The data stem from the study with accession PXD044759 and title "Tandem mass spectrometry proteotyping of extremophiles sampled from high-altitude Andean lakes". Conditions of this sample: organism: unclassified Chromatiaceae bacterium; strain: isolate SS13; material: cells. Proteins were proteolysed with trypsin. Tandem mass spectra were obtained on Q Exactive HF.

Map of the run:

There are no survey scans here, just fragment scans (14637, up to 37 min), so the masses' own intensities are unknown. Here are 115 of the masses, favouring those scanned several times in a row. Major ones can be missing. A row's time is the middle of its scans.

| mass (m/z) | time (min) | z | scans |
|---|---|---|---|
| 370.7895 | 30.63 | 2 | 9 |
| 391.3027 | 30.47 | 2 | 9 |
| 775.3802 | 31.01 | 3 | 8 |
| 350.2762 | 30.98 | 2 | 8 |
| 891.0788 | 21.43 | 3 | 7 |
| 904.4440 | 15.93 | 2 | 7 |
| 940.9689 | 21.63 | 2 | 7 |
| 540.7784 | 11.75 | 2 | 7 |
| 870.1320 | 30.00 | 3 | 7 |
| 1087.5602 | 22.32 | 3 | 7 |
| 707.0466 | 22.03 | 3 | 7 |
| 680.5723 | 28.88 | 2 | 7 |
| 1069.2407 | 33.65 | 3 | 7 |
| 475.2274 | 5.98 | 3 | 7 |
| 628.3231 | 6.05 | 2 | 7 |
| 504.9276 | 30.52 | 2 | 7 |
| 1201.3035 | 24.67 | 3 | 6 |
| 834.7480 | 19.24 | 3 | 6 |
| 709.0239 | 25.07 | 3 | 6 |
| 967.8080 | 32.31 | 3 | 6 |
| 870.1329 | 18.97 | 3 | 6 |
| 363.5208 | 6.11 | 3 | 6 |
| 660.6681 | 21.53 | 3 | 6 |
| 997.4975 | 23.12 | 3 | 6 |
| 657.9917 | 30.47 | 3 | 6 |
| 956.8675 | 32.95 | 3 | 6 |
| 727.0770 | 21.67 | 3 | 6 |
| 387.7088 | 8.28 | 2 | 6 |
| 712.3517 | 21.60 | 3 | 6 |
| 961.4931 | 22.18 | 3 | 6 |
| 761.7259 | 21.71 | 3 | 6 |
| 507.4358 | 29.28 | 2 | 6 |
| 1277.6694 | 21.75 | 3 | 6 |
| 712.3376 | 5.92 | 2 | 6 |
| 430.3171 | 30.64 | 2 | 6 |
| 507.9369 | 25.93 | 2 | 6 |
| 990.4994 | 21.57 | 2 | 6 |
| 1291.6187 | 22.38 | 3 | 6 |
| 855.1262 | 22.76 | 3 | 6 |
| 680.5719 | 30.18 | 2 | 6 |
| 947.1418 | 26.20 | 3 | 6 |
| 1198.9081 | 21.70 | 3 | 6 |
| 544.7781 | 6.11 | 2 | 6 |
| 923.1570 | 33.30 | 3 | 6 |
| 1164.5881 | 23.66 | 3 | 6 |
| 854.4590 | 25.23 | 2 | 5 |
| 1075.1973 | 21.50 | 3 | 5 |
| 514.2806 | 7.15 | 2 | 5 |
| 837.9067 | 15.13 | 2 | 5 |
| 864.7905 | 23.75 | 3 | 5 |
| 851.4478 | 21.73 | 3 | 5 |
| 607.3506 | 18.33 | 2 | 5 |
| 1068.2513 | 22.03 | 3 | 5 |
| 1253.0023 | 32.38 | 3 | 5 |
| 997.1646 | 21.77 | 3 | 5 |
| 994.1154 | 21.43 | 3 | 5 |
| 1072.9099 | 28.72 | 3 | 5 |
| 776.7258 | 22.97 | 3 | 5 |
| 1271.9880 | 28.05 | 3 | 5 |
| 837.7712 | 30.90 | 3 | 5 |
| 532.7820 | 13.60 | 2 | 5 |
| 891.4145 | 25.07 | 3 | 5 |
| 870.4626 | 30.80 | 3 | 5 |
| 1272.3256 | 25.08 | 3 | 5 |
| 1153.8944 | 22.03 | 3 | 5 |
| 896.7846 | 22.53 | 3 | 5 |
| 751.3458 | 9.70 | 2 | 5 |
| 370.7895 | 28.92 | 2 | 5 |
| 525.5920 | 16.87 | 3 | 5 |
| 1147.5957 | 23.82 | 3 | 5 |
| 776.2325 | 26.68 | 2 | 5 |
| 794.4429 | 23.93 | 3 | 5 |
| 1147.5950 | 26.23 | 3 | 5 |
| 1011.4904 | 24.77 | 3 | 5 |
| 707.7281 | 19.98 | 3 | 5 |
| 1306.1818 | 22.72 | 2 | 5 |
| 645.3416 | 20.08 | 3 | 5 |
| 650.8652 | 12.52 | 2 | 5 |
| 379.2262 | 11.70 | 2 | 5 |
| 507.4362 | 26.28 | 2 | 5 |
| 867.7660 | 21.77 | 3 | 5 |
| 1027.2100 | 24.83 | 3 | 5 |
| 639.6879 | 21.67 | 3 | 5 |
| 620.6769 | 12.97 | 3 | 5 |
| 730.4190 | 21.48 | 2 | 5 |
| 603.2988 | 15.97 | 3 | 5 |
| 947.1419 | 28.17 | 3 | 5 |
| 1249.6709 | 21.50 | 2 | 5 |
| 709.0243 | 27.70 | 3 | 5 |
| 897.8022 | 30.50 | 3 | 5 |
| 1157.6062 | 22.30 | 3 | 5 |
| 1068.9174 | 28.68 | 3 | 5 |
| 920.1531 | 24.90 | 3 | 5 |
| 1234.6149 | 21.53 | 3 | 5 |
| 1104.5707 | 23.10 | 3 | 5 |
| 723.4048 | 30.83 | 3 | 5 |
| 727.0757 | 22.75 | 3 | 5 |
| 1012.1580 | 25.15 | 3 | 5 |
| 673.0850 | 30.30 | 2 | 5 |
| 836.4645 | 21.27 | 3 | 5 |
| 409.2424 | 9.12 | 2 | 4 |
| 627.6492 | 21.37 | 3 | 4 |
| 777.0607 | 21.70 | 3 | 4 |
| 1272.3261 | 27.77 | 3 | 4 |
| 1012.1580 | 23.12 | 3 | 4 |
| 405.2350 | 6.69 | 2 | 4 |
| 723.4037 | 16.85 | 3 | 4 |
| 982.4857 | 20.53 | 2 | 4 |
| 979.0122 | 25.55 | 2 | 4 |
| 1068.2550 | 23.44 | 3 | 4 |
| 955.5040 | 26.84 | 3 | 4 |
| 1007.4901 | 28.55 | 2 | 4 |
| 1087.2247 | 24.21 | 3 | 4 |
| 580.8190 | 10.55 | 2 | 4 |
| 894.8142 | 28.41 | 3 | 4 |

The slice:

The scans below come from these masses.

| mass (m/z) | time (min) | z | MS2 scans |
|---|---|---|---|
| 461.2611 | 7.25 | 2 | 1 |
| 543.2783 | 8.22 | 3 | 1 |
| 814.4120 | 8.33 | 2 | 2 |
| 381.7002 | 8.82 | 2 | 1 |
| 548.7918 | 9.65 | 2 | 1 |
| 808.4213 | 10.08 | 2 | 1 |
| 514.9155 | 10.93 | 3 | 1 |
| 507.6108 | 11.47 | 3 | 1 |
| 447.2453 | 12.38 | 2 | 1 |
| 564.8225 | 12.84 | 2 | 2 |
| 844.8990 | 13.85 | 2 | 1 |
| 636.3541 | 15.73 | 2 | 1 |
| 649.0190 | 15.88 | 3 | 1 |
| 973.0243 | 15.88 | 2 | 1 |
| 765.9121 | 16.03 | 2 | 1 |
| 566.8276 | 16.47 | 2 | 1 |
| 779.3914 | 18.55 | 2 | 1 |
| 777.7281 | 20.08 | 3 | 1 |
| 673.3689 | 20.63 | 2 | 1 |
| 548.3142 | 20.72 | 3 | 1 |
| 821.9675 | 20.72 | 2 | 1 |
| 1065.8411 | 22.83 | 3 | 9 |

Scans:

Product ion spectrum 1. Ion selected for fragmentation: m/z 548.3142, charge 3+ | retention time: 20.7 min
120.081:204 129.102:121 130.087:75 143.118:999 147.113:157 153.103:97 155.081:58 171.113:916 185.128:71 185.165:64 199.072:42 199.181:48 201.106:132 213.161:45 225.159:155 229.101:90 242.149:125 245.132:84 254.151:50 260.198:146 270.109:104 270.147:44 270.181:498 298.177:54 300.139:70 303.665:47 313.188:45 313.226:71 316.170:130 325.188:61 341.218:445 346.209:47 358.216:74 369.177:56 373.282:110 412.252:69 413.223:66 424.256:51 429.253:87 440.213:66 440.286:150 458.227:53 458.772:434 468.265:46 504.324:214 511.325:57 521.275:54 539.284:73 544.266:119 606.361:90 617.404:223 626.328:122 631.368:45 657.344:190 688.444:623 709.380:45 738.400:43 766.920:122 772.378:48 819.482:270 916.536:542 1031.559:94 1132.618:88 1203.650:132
Identified fragments: y1 +K 147.113, y2 +L 260.198, y3 +L 373.282, y4 +M 504.324, y5 +L 617.404, y6 +A 688.444, y7 +M 819.482, y8 +P 916.536, y8^2+ 458.772, y9 +D 1031.559, y10 +T 1132.618, y11 +A 1203.650, b2 +AV 171.113, b3 +V 270.181, b4 +A 341.218, b5 +V 440.286, b6 +A 511.325, y1-H2O 129.102, y1-NH3 130.087, b2-H2O 153.103, b8-H2O 709.380, a2 143.118, a4 313.226, int AL 185.128, int PM-CO 201.106, int PM 229.101, int AVA 242.149, int LM 245.132, int PMA 300.139, int MAL 316.170, int LML 358.216, int PMAL 413.223, int ALML 429.253, int PMALM 544.266, int PMALML 657.344
Peptide call: AVVAVATDPMALMLLK (99%)

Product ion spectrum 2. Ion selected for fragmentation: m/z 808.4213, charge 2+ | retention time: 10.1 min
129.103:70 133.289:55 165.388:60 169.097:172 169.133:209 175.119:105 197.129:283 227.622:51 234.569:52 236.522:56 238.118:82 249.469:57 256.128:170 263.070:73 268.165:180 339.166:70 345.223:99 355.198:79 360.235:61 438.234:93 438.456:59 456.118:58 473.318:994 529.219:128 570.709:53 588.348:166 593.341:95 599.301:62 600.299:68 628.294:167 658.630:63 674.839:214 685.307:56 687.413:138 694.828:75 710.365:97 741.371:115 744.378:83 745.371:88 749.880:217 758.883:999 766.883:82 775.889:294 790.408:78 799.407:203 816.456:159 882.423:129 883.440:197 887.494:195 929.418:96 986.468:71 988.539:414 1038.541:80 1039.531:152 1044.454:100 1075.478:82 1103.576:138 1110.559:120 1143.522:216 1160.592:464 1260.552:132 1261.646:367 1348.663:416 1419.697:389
Identified fragments: y3 +RGK 360.235, y4 +I 473.318, y5 +D 588.348, y6 +V 687.413, y7 +E 816.456, y8 +A 887.494, y9 +T 988.539, y10 +D 1103.576, y11 +G 1160.592, y12 +T 1261.646, y13 +S 1348.663, y13^2+ 674.839, y14 +A 1419.697, y14^2+ 710.365, y15^2+ +P 758.883, b2 +VP 197.129, b3 +A 268.165, b4 +S 355.198, b7 +TGD 628.294, b10 +TAE 929.418, b12 +VD 1143.522, y1-H2O 129.103, y15-H2O^2+ 749.880, b5-H2O 438.234, a2 169.133, a7 600.299, precursor-H2O^2+ 799.407, int PA 169.097, int PAS-H2O 238.118, int PAS 256.128
Peptide call: VPASTGDTAEVDIRGK (99%)

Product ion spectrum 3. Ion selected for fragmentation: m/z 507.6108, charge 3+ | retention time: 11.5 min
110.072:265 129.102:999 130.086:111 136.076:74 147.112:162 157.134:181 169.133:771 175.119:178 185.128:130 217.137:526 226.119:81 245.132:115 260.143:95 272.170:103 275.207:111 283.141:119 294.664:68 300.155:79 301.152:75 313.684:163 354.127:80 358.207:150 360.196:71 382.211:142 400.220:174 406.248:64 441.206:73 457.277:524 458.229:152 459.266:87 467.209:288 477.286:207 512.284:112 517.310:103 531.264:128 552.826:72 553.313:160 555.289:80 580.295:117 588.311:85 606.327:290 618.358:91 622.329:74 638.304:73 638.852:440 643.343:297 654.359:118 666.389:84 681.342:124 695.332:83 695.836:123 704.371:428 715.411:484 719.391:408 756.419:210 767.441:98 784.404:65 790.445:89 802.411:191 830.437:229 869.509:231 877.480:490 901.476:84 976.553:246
Identified fragments: y1 +K 147.112, y2 +K 275.207, y3 +M 406.248, y4 +A 477.286, y5 +E 606.327, y7 +AI 790.445, y8 +S 877.480, y9 +V 976.553, y10^2+ +K 552.826, y12^2+ +GD 638.852, y13^2+ +M 704.371, b2 +LM 245.132, b8 802.411, y1-H2O 129.102, y1-NH3 130.086, y5-H2O 588.311, y5-H2O^2+ 294.664, b8-H2O 784.404, a2 217.137, int GDK 301.152, int GDKV 400.220
Peptide call: LMGDKVSAIEAMKK (99%)

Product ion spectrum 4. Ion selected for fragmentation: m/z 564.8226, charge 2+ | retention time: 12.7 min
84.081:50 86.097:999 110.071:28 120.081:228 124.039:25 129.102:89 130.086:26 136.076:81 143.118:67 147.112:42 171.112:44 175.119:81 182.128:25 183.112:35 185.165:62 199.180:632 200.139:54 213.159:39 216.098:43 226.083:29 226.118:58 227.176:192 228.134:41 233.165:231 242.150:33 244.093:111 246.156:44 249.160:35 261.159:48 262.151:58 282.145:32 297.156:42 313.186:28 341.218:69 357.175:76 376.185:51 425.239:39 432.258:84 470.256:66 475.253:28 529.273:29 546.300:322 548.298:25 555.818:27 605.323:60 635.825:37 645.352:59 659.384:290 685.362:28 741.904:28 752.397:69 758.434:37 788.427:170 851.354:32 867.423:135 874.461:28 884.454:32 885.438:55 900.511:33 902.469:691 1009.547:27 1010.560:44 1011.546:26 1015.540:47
Identified fragments: y1 +R 175.119, y2 +S 262.151, y4 +GI 432.258, y5 +N 546.300, y6 +I 659.384, y7 +E 788.427, y8 +N 902.469, b2 +II 227.176, b3 +N 341.218, b4 +E 470.256, y5-NH3 529.273, y8-H2O 884.454, y8-NH3 885.438, a2 199.180, precursor-H2O^2+ 555.818, int GI-CO 143.118, int GI 171.112, int IN-CO 200.139, int NE-CO 216.098, int NE-H2O 226.083, int IN 228.134, int NE 244.093, int INE 357.175, imm. L/I 86.097
Peptide call: IINEINGISR (99%)

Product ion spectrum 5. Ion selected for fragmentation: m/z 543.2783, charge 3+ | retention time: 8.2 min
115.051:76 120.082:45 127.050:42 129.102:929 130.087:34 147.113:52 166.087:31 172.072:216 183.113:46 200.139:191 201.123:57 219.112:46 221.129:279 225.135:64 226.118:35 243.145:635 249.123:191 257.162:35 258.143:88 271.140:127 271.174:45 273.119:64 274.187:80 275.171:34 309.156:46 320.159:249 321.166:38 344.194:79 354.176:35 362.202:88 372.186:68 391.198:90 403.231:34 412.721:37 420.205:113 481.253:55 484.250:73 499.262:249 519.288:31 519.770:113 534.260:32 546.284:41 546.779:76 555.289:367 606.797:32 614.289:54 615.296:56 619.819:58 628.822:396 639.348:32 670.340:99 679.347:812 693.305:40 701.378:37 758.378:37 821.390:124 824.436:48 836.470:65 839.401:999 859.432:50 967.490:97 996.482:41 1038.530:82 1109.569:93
Identified fragments: y1 +K 147.113, y2 +Q 275.171, y3 +S 362.202, y4 +H 499.262, y5 +D 614.289, y7 +PQ 839.401, y7^2+ 420.205, y8 +K 967.490, y8^2+ 484.250, y9 +A 1038.530, y9^2+ 519.770, y10 +A 1109.569, y10^2+ 555.289, y11^2+ +F 628.822, y12^2+ +T 679.347, b2 +GG 115.051, b3 +G 172.072, b4 +V 271.140, b5 +T 372.186, y1-H2O 129.102, y1-NH3 130.087, y2-H2O 257.162, y2-NH3 258.143, y3-H2O 344.194, y4-H2O 481.253, y7-H2O 821.390, y10-H2O^2+ 546.284, y10-NH3^2+ 546.779, y11-H2O^2+ 619.819, y12-H2O^2+ 670.340, b5-H2O 354.176, a4 243.145, int VT-H2O 183.113, int AK 200.139, int VT 201.123, int FA 219.112, int TF-CO 221.129, int PQ 226.118, int TF 249.123, int AAK 271.174, int TFA 320.159, int TFAA 391.198, imm. F 120.082
Peptide call: GGGVTFAAKPQDHSQK (99%)

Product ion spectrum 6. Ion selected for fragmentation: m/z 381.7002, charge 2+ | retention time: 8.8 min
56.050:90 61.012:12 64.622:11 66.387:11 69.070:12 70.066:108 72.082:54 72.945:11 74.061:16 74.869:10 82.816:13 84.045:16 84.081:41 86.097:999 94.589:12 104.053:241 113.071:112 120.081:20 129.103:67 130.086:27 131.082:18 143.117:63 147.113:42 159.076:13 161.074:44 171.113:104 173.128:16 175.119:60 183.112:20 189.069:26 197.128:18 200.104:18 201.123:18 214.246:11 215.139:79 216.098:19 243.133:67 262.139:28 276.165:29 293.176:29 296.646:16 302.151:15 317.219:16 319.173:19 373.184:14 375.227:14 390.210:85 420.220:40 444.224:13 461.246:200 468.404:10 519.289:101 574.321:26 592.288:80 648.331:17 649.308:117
Identified fragments: none
Peptide call: no reliable match

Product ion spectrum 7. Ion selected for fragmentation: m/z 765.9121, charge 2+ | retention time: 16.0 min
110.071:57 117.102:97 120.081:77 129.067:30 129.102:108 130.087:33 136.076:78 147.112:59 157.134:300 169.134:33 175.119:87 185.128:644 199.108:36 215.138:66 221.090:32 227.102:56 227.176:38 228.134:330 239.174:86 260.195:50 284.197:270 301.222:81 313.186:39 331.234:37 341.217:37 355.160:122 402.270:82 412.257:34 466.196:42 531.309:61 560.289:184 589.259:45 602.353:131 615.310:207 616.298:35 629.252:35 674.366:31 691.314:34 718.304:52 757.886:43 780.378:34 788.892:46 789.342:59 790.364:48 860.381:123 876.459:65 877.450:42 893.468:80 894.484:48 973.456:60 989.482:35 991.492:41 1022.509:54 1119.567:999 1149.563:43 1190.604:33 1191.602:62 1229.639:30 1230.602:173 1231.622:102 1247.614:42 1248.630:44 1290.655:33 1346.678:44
Identified fragments: y1 +K 147.112, y2 +L 260.195, y3 +A 331.234, y4 +A 402.270, y5 +E 531.309, y6 +A 602.353, y9 +QEY 1022.509, y10 +P 1119.567, y10^2+ 560.289, y11 +Q 1247.614, y12 +V 1346.678, b2 +AL 185.128, b3 +V 284.197, b4 +Q 412.257, y1-H2O 129.102, y1-NH3 130.087, y8-H2O 876.459, y11-H2O 1229.639, y11-NH3 1230.602, y11-H2O^2+ 615.310, a2 157.134, int VQ 228.134, int LVQ 341.217, int PQE 355.160, int PQEYA 589.259, int PQEYAE 718.304, imm. Y 136.076
Peptide call: ALVQPQEYAEAALK (98%)

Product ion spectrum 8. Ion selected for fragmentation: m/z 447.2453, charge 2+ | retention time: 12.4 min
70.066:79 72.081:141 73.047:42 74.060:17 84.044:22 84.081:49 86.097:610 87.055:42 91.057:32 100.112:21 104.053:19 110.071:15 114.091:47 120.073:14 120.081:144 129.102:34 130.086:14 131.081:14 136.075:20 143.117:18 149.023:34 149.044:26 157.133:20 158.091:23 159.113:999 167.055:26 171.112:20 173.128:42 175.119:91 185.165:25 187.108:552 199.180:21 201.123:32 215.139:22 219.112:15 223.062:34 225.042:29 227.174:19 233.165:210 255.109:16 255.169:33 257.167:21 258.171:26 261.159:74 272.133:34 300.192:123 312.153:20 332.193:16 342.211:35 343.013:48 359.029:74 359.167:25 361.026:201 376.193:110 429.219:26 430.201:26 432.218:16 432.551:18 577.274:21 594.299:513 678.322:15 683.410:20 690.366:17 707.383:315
Identified fragments: y1 +R 175.119, y3 +SN 376.193, y5 +FA 594.299, y6 +I 707.383, b2 +SV 187.108, b3 +I 300.192, y1-NH3 158.091, y2-NH3 272.133, y3-NH3 359.167, y4-H2O 429.219, y4-NH3 430.201, y5-NH3 577.274, a2 159.113, int FA 219.112, int IF-CO 233.165, int IF 261.159, imm. V 72.081, imm. L/I 86.097, imm. N 87.055, imm. F 120.081
Peptide call: SVIFASNR (50%); anything else (50%)

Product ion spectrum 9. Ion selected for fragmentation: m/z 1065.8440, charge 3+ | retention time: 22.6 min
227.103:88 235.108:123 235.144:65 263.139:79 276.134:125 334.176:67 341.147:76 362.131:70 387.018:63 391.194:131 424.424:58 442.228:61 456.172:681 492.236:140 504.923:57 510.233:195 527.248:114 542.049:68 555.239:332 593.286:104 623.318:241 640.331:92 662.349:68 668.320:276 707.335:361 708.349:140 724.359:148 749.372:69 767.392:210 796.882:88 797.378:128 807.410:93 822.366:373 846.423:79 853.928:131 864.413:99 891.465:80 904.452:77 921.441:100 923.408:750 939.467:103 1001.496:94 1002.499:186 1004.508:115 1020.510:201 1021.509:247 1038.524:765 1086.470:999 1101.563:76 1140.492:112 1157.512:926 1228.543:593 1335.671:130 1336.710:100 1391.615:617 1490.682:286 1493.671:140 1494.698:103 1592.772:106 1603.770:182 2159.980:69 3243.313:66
Identified fragments: y3 +SER 391.194, y4 +T 492.236, y5 +T 593.286, y6 +N 707.335, y7 +D 822.366, y8 +T 923.408, y9 +Y 1086.470, y10 +A 1157.512, y11 +A 1228.543, y12 +Y 1391.615, y13 +V 1490.682, y14 +I 1603.770, b2 +FS 235.108, b4 +FQ 510.233, b5 +I 623.318, b6 +T 724.359, b8 +TN 939.467, b9 +V 1038.524, b13 1493.671, b14 +V 1592.772, y10-NH3 1140.492, b7-H2O 807.410, b8-H2O 921.441, b9-H2O 1020.510, b9-NH3 1021.509, int PE 227.103, int VY-CO 235.144, int VY 263.139, int FQ 276.134, int VYA 334.176, int PEN 341.147, int NDVI 442.228, int PEND 456.172, int PENDV 555.239
Peptide call: FSFQITTNVPENDVIVYAAYTDNTTSER (99%)

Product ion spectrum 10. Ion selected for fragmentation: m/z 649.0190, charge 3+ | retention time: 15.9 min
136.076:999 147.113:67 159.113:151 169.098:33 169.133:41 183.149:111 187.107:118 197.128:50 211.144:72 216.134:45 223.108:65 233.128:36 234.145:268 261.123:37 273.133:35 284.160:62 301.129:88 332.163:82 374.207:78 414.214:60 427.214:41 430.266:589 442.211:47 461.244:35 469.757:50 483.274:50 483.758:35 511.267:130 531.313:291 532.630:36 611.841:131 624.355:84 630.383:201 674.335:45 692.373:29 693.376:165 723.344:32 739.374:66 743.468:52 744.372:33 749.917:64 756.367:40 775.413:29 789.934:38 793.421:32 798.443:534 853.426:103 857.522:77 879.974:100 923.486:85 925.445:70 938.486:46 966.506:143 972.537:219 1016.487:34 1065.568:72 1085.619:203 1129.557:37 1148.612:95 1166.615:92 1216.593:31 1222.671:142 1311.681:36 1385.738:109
Identified fragments: y1 +K 147.113, y2 +S 234.145, y4 +PV 430.266, y5 +T 531.313, y6 +V 630.383, y7 +I 743.468, y9 +DN 972.537, y10 +I 1085.619, y11 +H 1222.671, y11^2+ 611.841, y12 +Y 1385.738, y12^2+ 693.376, y13^2+ +I 749.917, y14^2+ +P 798.443, y14^3+ 532.630, y15^2+ +Y 879.974, y16^2+ +S 923.486, b2 +VS 187.107, y2-H2O 216.134, y14-NH3^2+ 789.934, b2-H2O 169.098, b3-H2O 332.163, a2 159.113, int PV-CO 169.133, int PI-CO 183.149, int PV 197.128, int PI 211.144, int YP-CO 233.128, int YP 261.123, int YH-CO 273.133, int PVS 284.160, int YH 301.129, int YPI 374.207, int IYH 414.214, int PIYH 511.267, int PIYHID 739.374, imm. Y 136.076
Peptide call: VSYPIYHIDNIVTPVSK (99%)

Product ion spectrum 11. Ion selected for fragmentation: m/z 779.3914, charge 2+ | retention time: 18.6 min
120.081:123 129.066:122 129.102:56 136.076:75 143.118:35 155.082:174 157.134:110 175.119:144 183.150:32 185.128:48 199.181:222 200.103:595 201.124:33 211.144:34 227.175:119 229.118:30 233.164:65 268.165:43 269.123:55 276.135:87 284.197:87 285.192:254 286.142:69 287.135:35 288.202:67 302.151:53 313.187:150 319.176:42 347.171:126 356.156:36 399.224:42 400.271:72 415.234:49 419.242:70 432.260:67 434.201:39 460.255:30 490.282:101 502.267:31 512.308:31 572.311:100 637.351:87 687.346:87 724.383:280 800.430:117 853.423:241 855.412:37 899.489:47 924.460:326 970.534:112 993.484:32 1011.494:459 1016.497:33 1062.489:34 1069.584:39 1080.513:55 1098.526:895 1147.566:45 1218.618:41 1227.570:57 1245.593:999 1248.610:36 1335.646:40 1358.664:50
Identified fragments: y1 +R 175.119, y2 +I 288.202, y3 +M 419.242, y4 +A 490.282, y5 +F 637.351, y6 +S 724.383, y7 +E 853.423, y8 +A 924.460, y9 +S 1011.494, y10 +S 1098.526, y11 +F 1245.593, b2 +GA 129.066, b3 +A 200.103, b4 +I 313.187, b5 +F 460.255, y9-H2O 993.484, y10-H2O 1080.513, b8-H2O 687.346, a4 285.192, a5 432.260, int AI-CO 157.134, int AI 185.128, imm. F 120.081
Peptide call: GAAIFSSAESFAMIR (99%)

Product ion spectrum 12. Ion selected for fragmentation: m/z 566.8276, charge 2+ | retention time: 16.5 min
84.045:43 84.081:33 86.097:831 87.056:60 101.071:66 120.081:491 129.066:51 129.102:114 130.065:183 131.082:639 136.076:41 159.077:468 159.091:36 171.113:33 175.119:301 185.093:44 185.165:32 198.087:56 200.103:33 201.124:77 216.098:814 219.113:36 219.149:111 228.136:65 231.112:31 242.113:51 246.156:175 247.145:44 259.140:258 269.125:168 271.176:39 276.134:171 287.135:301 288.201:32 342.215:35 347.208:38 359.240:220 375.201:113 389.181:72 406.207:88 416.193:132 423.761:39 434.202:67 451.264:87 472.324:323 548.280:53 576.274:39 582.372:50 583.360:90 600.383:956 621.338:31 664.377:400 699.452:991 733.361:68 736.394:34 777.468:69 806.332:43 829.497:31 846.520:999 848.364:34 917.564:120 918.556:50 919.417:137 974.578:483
Identified fragments: y1 +R 175.119, y2 +A 246.156, y3 +L 359.240, y4 +I 472.324, y5 +Q 600.383, y6 +V 699.452, y7 +F 846.520, y7^2+ 423.761, y8 +A 917.564, y9 +G 974.578, b2 +SA 159.077, b3 +G 216.098, b4 +A 287.135, b5 +F 434.202, y3-NH3 342.215, y5-NH3 583.360, y7-NH3 829.497, b3-H2O 198.087, b4-H2O 269.125, b5-H2O 416.193, a2 131.082, a4 259.140, a5 406.207, int AG 129.066, int AGA 200.103, int AF 219.113, int FV-CO 219.149, int VQ 228.136, int FV 247.145, int GAF 276.134, int FVQ 375.201, imm. Q-NH3 84.045, imm. L/I 86.097, imm. Q 101.071, imm. F 120.081
Peptide call: SAGAFVQILAR (99%)

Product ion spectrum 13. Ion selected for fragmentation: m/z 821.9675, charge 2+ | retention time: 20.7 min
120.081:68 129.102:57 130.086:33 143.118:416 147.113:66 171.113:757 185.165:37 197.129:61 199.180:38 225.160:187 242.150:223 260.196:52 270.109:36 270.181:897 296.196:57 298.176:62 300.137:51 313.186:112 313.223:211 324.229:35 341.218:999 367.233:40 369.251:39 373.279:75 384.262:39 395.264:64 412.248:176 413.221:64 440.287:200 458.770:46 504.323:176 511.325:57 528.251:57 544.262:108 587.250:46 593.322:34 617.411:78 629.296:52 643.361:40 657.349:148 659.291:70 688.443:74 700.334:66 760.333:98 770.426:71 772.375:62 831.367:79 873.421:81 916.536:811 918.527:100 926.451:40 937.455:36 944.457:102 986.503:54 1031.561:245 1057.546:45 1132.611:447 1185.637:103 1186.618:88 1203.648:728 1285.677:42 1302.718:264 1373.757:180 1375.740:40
The same neutral mass as scan 1, at another charge and at about the same time. Recurring here: scan 1's y4, y5, y6, y8, y8^2+, y9, y10 and y11.
Identified fragments: y1 +K 147.113, y2 +L 260.196, y3 +L 373.279, y4 +M 504.323, y5 +L 617.411, y6 +A 688.443, y8 +PM 916.536, y8^2+ 458.770, y9 +D 1031.561, y10 +T 1132.611, y11 +A 1203.648, y12 +V 1302.718, y13 +A 1373.757, b2 +AV 171.113, b3 +V 270.181, b4 +A 341.218, b5 +V 440.287, b6 +A 511.325, y1-H2O 129.102, y1-NH3 130.086, y11-H2O 1185.637, y11-NH3 1186.618, y11-H2O^2+ 593.322, a2 143.118, a4 313.223, int AVA 242.150, int PMA 300.137, int VVAV 369.251, int PMAL 413.221, int PMALM 544.262, int PMALML 657.349
Peptide call: AVVAVATDPMALMLLK (99%)

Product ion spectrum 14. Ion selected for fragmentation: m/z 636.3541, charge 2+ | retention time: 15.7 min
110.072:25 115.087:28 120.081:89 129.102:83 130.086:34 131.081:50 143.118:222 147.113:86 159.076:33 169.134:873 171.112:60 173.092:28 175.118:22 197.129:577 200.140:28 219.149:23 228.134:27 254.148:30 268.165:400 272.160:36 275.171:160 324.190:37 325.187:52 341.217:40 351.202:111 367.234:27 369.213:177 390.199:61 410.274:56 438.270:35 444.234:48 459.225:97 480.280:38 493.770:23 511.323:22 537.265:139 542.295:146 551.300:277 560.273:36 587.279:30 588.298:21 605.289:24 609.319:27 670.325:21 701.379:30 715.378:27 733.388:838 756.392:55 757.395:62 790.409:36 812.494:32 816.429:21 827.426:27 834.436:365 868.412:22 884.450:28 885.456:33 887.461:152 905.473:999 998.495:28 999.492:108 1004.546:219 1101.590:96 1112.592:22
Identified fragments: y1 +K 147.113, y3 +GA 275.171, y4 +D 390.199, y5 +F 537.265, y7 +PV 733.388, y8 +T 834.436, y9 +A 905.473, y10 +V 1004.546, y11 +P 1101.590, y11^2+ 551.300, b2 +GL 171.112, b3 +P 268.165, b4 +V 367.234, b5 +A 438.270, y1-H2O 129.102, y1-NH3 130.086, y2-H2O 200.140, y7-H2O 715.378, y8-H2O 816.429, y9-H2O 887.461, y9-H2O^2+ 444.234, y10-H2O^2+ 493.770, y11-H2O^2+ 542.295, a2 143.118, a5 410.274, int PV-CO 169.134, int AT 173.092, int PV 197.129, int PVAT 369.213, int PVFD 459.225, int PVFDGA 587.279, imm. F 120.081
Peptide call: GLPVATPVFDGAK (99%)
Probably mixed in: SAINQFEGYIK [z=2] - b2 159.076, b3 272.160, y4 480.280, y6 756.392, y7 884.450, y8 998.495

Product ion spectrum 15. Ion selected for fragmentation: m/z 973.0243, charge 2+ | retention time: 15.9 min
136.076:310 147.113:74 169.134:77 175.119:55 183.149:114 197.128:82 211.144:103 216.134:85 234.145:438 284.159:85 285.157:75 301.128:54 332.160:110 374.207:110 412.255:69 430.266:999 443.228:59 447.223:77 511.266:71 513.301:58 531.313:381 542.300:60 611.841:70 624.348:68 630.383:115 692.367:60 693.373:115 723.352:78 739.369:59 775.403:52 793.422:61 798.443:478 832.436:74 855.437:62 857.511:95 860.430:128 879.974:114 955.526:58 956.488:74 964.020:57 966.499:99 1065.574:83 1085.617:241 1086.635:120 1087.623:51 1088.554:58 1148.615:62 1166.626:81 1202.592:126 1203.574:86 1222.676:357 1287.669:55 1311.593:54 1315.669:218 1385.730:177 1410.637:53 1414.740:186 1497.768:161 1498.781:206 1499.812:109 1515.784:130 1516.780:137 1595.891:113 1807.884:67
The same neutral mass as scan 10, at another charge and at about the same time. Shared peaks include that scan's y6, y10, y11, y11^2+, y12, y12^2+, y14^2+ and y15^2+.
Identified fragments: y1 +K 147.113, y2 +S 234.145, y4 +PV 430.266, y5 +T 531.313, y6 +V 630.383, y8 +NI 857.511, y10 +ID 1085.617, y11 +H 1222.676, y11^2+ 611.841, y12 +Y 1385.730, y12^2+ 693.373, y14 +PI 1595.891, y14^2+ 798.443, y15^2+ +Y 879.974, b4 447.223, b7 +IYH 860.430, b10 +IDN 1202.592, b11 +I 1315.669, b12 +V 1414.740, b13 +T 1515.784, y2-H2O 216.134, y4-H2O 412.255, y5-H2O 513.301, b3-H2O 332.160, b5-H2O 542.300, b13-H2O 1497.768, a7 832.436, a11 1287.669, precursor-H2O^2+ 964.020, int PV-CO 169.134, int PI-CO 183.149, int PV 197.128, int PI 211.144, int PVS 284.159, int YH 301.128, int YPI 374.207, int PIYH 511.266, int PIYHI 624.348, imm. Y 136.076, b13-H2O 13C 1498.781, b13 13C 1516.780
Peptide call: VSYPIYHIDNIVTPVSK (99%)

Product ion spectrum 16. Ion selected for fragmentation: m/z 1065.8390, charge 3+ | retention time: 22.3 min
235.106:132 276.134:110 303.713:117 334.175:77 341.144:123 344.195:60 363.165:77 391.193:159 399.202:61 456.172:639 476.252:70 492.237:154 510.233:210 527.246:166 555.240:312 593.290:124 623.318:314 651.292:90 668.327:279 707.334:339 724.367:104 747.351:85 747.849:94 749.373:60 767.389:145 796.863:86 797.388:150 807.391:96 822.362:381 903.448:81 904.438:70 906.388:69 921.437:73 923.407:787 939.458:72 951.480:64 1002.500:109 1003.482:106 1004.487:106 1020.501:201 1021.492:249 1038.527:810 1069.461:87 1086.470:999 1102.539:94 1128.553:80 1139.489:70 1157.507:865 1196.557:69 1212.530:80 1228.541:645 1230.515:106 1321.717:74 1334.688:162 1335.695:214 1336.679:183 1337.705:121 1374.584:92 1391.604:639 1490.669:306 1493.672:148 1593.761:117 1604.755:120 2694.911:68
Same precursor as scan 9 and at about the same time. Shared peaks include scan 9's y6, y7, y8, y9, y10, y11, y12 and y13.
Identified fragments: y3 +SER 391.193, y4 +T 492.237, y5 +T 593.290, y6 +N 707.334, y7 +D 822.362, y8 +T 923.407, y9 +Y 1086.470, y10 +A 1157.507, y11 +A 1228.541, y12 +Y 1391.604, y13 +V 1490.669, b2 +FS 235.106, b4 +FQ 510.233, b5 +I 623.318, b6 +T 724.367, b8 +TN 939.458, b9 +V 1038.527, b13 1493.672, y8-NH3 906.388, y10-H2O 1139.489, y12-NH3 1374.584, b8-H2O 921.437, b9-NH3 1021.492, int FQ 276.134, int VYA 334.175, int PEN 341.144, int SFQ 363.165, int PEND 456.172, int SFQI 476.252, int PENDV 555.240, int PENDVI 668.327
Peptide call: FSFQITTNVPENDVIVYAAYTDNTTSER (99%)

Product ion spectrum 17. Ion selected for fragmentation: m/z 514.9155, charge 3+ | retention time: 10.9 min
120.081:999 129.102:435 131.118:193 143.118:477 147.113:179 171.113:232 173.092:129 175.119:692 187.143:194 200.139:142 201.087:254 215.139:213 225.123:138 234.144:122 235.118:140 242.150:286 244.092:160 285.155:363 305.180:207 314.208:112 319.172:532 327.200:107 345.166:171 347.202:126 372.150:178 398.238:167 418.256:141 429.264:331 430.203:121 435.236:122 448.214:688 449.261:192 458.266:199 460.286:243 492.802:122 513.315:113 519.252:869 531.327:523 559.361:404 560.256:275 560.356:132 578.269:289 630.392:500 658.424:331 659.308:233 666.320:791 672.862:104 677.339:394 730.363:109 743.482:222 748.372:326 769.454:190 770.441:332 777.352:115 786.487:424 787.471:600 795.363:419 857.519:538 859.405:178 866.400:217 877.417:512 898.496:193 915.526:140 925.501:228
Identified fragments: y1 +R 175.119, y3 +GS 319.172, y4 +E 448.214, y5 +A 519.252, y6 +F 666.320, y7 +E 795.363, y8 +A 866.400, b2 +HP 235.118, b6 578.269, b7 +V 677.339, b8 +A 748.372, b9 +E 877.417, y4-H2O 430.203, y7-H2O 777.352, b3-H2O 345.166, b6-H2O 560.256, b8-H2O 730.363, b9-H2O 859.405, int VA-CO 143.118, int VA 171.113, int AE-CO 173.092, int AE 201.087, imm. F 120.081
Peptide call: HPQAGSVAEFAEGSR (99%)

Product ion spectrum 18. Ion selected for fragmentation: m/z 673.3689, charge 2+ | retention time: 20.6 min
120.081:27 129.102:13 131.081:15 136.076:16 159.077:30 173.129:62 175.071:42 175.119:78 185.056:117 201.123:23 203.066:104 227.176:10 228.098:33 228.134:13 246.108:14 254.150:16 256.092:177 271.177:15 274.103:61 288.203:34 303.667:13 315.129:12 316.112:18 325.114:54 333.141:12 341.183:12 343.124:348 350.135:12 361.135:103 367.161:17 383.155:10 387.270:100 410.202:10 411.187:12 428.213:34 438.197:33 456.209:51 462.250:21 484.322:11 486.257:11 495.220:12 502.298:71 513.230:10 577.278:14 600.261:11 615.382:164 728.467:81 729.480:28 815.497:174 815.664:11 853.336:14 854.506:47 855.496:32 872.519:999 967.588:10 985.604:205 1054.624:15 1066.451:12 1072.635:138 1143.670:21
Identified fragments: y1 +R 175.119, y2 +I 288.203, y3 +V 387.270, y4 +D 502.298, y5 +L 615.382, y6 +I 728.467, y7 +S 815.497, y8 +G 872.519, y9 +I 985.604, y10 +S 1072.635, y11 +A 1143.670, b2 +DS 203.066, b3 +A 274.103, b4 +S 361.135, y2-NH3 271.177, y8-H2O 854.506, y8-NH3 855.496, y9-H2O 967.588, y10-H2O 1054.624, b2-H2O 185.056, b3-H2O 256.092, b4-H2O 343.124, b5-H2O 456.209, b6-H2O 513.230, b7-H2O 600.261, a2 175.071, a3 246.108, a4 333.141, int SA-CO 131.081, int SA 159.077, int SI-CO 173.129, int SI 201.123, int IL 227.176
Peptide call: DSASIGSILDVIR (99%)

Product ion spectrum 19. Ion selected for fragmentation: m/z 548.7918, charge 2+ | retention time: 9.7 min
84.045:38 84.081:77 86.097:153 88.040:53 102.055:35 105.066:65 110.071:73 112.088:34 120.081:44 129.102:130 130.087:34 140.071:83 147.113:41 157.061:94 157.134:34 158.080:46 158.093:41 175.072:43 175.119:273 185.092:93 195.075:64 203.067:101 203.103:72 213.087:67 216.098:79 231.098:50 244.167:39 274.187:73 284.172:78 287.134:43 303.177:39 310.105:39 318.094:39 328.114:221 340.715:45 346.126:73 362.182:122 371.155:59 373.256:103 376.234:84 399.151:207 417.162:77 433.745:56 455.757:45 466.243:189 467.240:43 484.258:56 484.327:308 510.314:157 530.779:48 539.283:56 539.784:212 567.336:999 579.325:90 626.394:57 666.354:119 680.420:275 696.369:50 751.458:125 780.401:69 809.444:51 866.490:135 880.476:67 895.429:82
Identified fragments: y1 +R 175.119, y2 +V 274.187, y3 +V 373.256, y4 +H 510.314, y5 +G 567.336, y5^2+ 284.172, y6 +I 680.420, y6^2+ 340.715, y7 +A 751.458, y7^2+ 376.234, y8 +D 866.490, y8^2+ 433.745, b2 +ET 231.098, b3 +D 346.126, b4 +A 417.162, y1-NH3 158.093, b2-H2O 213.087, b3-H2O 328.114, b4-H2O 399.151, a1 102.055, a2 203.103, precursor-H2O^2+ 539.784, imm. E-H2O 84.045, imm. L/I 86.097, imm. D 88.040, imm. H 110.071, imm. R-NH3 112.088
Peptide call: ETDAIGHVVR (99%)

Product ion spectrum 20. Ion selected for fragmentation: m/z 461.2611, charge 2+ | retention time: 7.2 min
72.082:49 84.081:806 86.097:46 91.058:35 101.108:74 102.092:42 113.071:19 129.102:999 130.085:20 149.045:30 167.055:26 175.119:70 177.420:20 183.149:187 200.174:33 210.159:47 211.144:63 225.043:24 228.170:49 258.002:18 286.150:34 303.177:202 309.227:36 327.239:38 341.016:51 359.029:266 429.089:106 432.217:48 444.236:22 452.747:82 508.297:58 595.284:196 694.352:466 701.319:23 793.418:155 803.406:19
Identified fragments: y1 +R 175.119, y2 +Q 303.177, y3 +E 432.217, y4 +Y 595.284, y5 +V 694.352, y6 +V 793.418, b2 +KV 228.170, b3 +V 327.239, y2-NH3 286.150, b2-H2O 210.159, b2-NH3 211.144, b3-H2O 309.227, a1 101.108, a2 200.174, precursor-NH3^2+ 452.747, imm. V 72.082, imm. K-NH3 84.081
Peptide call: KVVYEQR (99%)

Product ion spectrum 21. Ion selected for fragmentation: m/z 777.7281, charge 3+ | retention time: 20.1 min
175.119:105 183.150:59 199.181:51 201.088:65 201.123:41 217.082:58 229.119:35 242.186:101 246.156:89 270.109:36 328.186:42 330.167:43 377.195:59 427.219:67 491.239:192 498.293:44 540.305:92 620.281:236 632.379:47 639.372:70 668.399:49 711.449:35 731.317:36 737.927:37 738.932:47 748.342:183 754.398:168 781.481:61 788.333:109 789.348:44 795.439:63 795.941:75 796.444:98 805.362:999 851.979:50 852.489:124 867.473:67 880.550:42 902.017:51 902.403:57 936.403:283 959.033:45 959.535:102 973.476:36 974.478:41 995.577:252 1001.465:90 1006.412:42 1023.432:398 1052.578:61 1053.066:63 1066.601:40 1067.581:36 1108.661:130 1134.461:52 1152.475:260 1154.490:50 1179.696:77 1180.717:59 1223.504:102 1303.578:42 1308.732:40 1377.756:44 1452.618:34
Identified fragments: y1 +R 175.119, y2 +A 246.156, y3 +M 377.195, y4 +N 491.239, y5 +E 620.281, y6 +Q 748.342, y7 +G 805.362, y8 +M 936.403, y9 +S 1023.432, y10 +E 1152.475, y11 +A 1223.504, b2 +LK 242.186, b6 668.399, b7 +L 781.481, b8 +V 880.550, b9 +D 995.577, b9^2+ 498.293, b10 +L 1108.661, b11 +A 1179.696, b12 +E 1308.732, y6-NH3 731.317, y7-NH3 788.333, y9-NH3 1006.412, y10-H2O 1134.461, b13-H2O 1377.756, int AE 201.088, int IS 201.123, int SE 217.082, int DL 229.119, int LVD 328.186, int ISE 330.167, int PISE 427.219, int PISEL 540.305, int PISELV 639.372
Peptide call: LKPISELVDLAESMGQENMAR (99%)

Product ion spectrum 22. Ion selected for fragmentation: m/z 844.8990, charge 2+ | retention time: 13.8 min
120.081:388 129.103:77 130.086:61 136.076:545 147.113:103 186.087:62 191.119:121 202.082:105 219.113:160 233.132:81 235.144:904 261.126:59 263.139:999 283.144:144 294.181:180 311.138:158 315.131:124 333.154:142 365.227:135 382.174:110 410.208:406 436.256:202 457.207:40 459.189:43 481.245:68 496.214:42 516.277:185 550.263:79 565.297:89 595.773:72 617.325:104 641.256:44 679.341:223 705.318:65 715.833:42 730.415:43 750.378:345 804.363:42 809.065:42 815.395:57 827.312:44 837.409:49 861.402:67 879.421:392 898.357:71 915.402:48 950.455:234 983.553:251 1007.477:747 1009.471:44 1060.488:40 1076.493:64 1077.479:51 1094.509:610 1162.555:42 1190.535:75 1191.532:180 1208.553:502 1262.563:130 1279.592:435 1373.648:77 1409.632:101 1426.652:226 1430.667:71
Identified fragments: y1 +K 147.113, y2 +F 294.181, y4 +AA 436.256, y5 +E 565.297, y6 +N 679.341, y7 +A 750.378, y8 +E 879.421, y9 +A 950.455, y10 +G 1007.477, y11 +S 1094.509, y12 +N 1208.553, y13 +A 1279.592, y14 +F 1426.652, b2 +VY 263.139, b3 +F 410.208, b4 +A 481.245, y1-H2O 129.103, y1-NH3 130.086, y8-H2O 861.402, y11-H2O 1076.493, y11-NH3 1077.479, y12-H2O 1190.535, y12-NH3 1191.532, y12-H2O^2+ 595.773, y13-NH3 1262.563, y14-NH3 1409.632, y14-NH3^2+ 705.318, a2 235.144, int AN 186.087, int FA-CO 191.119, int NS 202.082, int FA 219.113, int YF-CO 283.144, int YF 311.138, int EAN 315.131, int FAN 333.154, int YFA 382.174, imm. F 120.081, imm. Y 136.076
Peptide call: VYFANSGAEANEAAFK (99%)

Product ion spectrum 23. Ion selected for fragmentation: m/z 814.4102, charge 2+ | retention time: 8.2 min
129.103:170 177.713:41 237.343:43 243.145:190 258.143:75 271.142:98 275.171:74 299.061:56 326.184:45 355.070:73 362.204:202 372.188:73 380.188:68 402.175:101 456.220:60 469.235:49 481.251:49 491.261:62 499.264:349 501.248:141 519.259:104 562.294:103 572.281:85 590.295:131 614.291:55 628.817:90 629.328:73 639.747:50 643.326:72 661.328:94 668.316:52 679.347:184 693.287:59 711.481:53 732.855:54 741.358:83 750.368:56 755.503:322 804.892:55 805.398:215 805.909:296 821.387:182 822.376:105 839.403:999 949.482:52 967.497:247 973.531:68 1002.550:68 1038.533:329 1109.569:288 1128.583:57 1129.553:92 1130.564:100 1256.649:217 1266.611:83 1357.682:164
The same neutral mass as scan 5, in a different charge state and at about the same time. Shared peaks include scan 5's y4, y5, y7, y8, y9, y10, y11^2+ and y12^2+.
Identified fragments: y2 +QK 275.171, y3 +S 362.204, y4 +H 499.264, y5 +D 614.291, y7 +PQ 839.403, y8 +K 967.497, y9 +A 1038.533, y10 +A 1109.569, y11 +F 1256.649, y11^2+ 628.817, y12 +T 1357.682, y12^2+ 679.347, b4 271.142, b5 +T 372.188, b6 +F 519.259, b7 +A 590.295, b8 +A 661.328, b12 1129.553, b13 +H 1266.611, b15^2+ +SQ 741.358, y1-H2O 129.103, y2-NH3 258.143, y4-H2O 481.251, y7-H2O 821.387, y7-NH3 822.376, y8-H2O 949.482, b6-H2O 501.248, b7-H2O 572.281, b8-H2O 643.326, b14-H2O^2+ 668.316, b15-NH3^2+ 732.855, a4 243.145, a6 491.261, precursor-H2O^2+ 805.398, precursor-NH3^2+ 805.909, b12 13C 1130.564
Peptide call: GGGVTFAAKPQDHSQK (99%)

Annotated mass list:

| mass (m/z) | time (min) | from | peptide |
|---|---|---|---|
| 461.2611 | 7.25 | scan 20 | KVVYEQR |
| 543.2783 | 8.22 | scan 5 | GGGVTFAAKPQDHSQK |
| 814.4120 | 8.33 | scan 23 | GGGVTFAAKPQDHSQK |
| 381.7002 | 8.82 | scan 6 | not assigned |
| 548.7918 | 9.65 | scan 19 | ETDAIGHVVR |
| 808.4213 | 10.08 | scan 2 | VPASTGDTAEVDIRGK |
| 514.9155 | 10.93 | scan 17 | HPQAGSVAEFAEGSR |
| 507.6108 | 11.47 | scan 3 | LMGDKVSAIEAMKK |
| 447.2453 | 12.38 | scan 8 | SVIFASNR (only a guess) |
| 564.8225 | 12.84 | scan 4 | IINEINGISR |
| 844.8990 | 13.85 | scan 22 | VYFANSGAEANEAAFK |
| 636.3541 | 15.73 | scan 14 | GLPVATPVFDGAK |
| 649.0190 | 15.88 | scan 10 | VSYPIYHIDNIVTPVSK |
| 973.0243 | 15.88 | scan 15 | VSYPIYHIDNIVTPVSK |
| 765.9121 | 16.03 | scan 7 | ALVQPQEYAEAALK |
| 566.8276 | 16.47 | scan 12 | SAGAFVQILAR |
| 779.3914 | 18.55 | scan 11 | GAAIFSSAESFAMIR |
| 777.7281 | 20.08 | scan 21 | LKPISELVDLAESMGQENMAR |
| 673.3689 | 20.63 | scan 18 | DSASIGSILDVIR |
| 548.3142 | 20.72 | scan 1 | AVVAVATDPMALMLLK |
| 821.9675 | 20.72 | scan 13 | AVVAVATDPMALMLLK |
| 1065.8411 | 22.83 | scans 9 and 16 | FSFQITTNVPENDVIVYAAYTDNTTSER |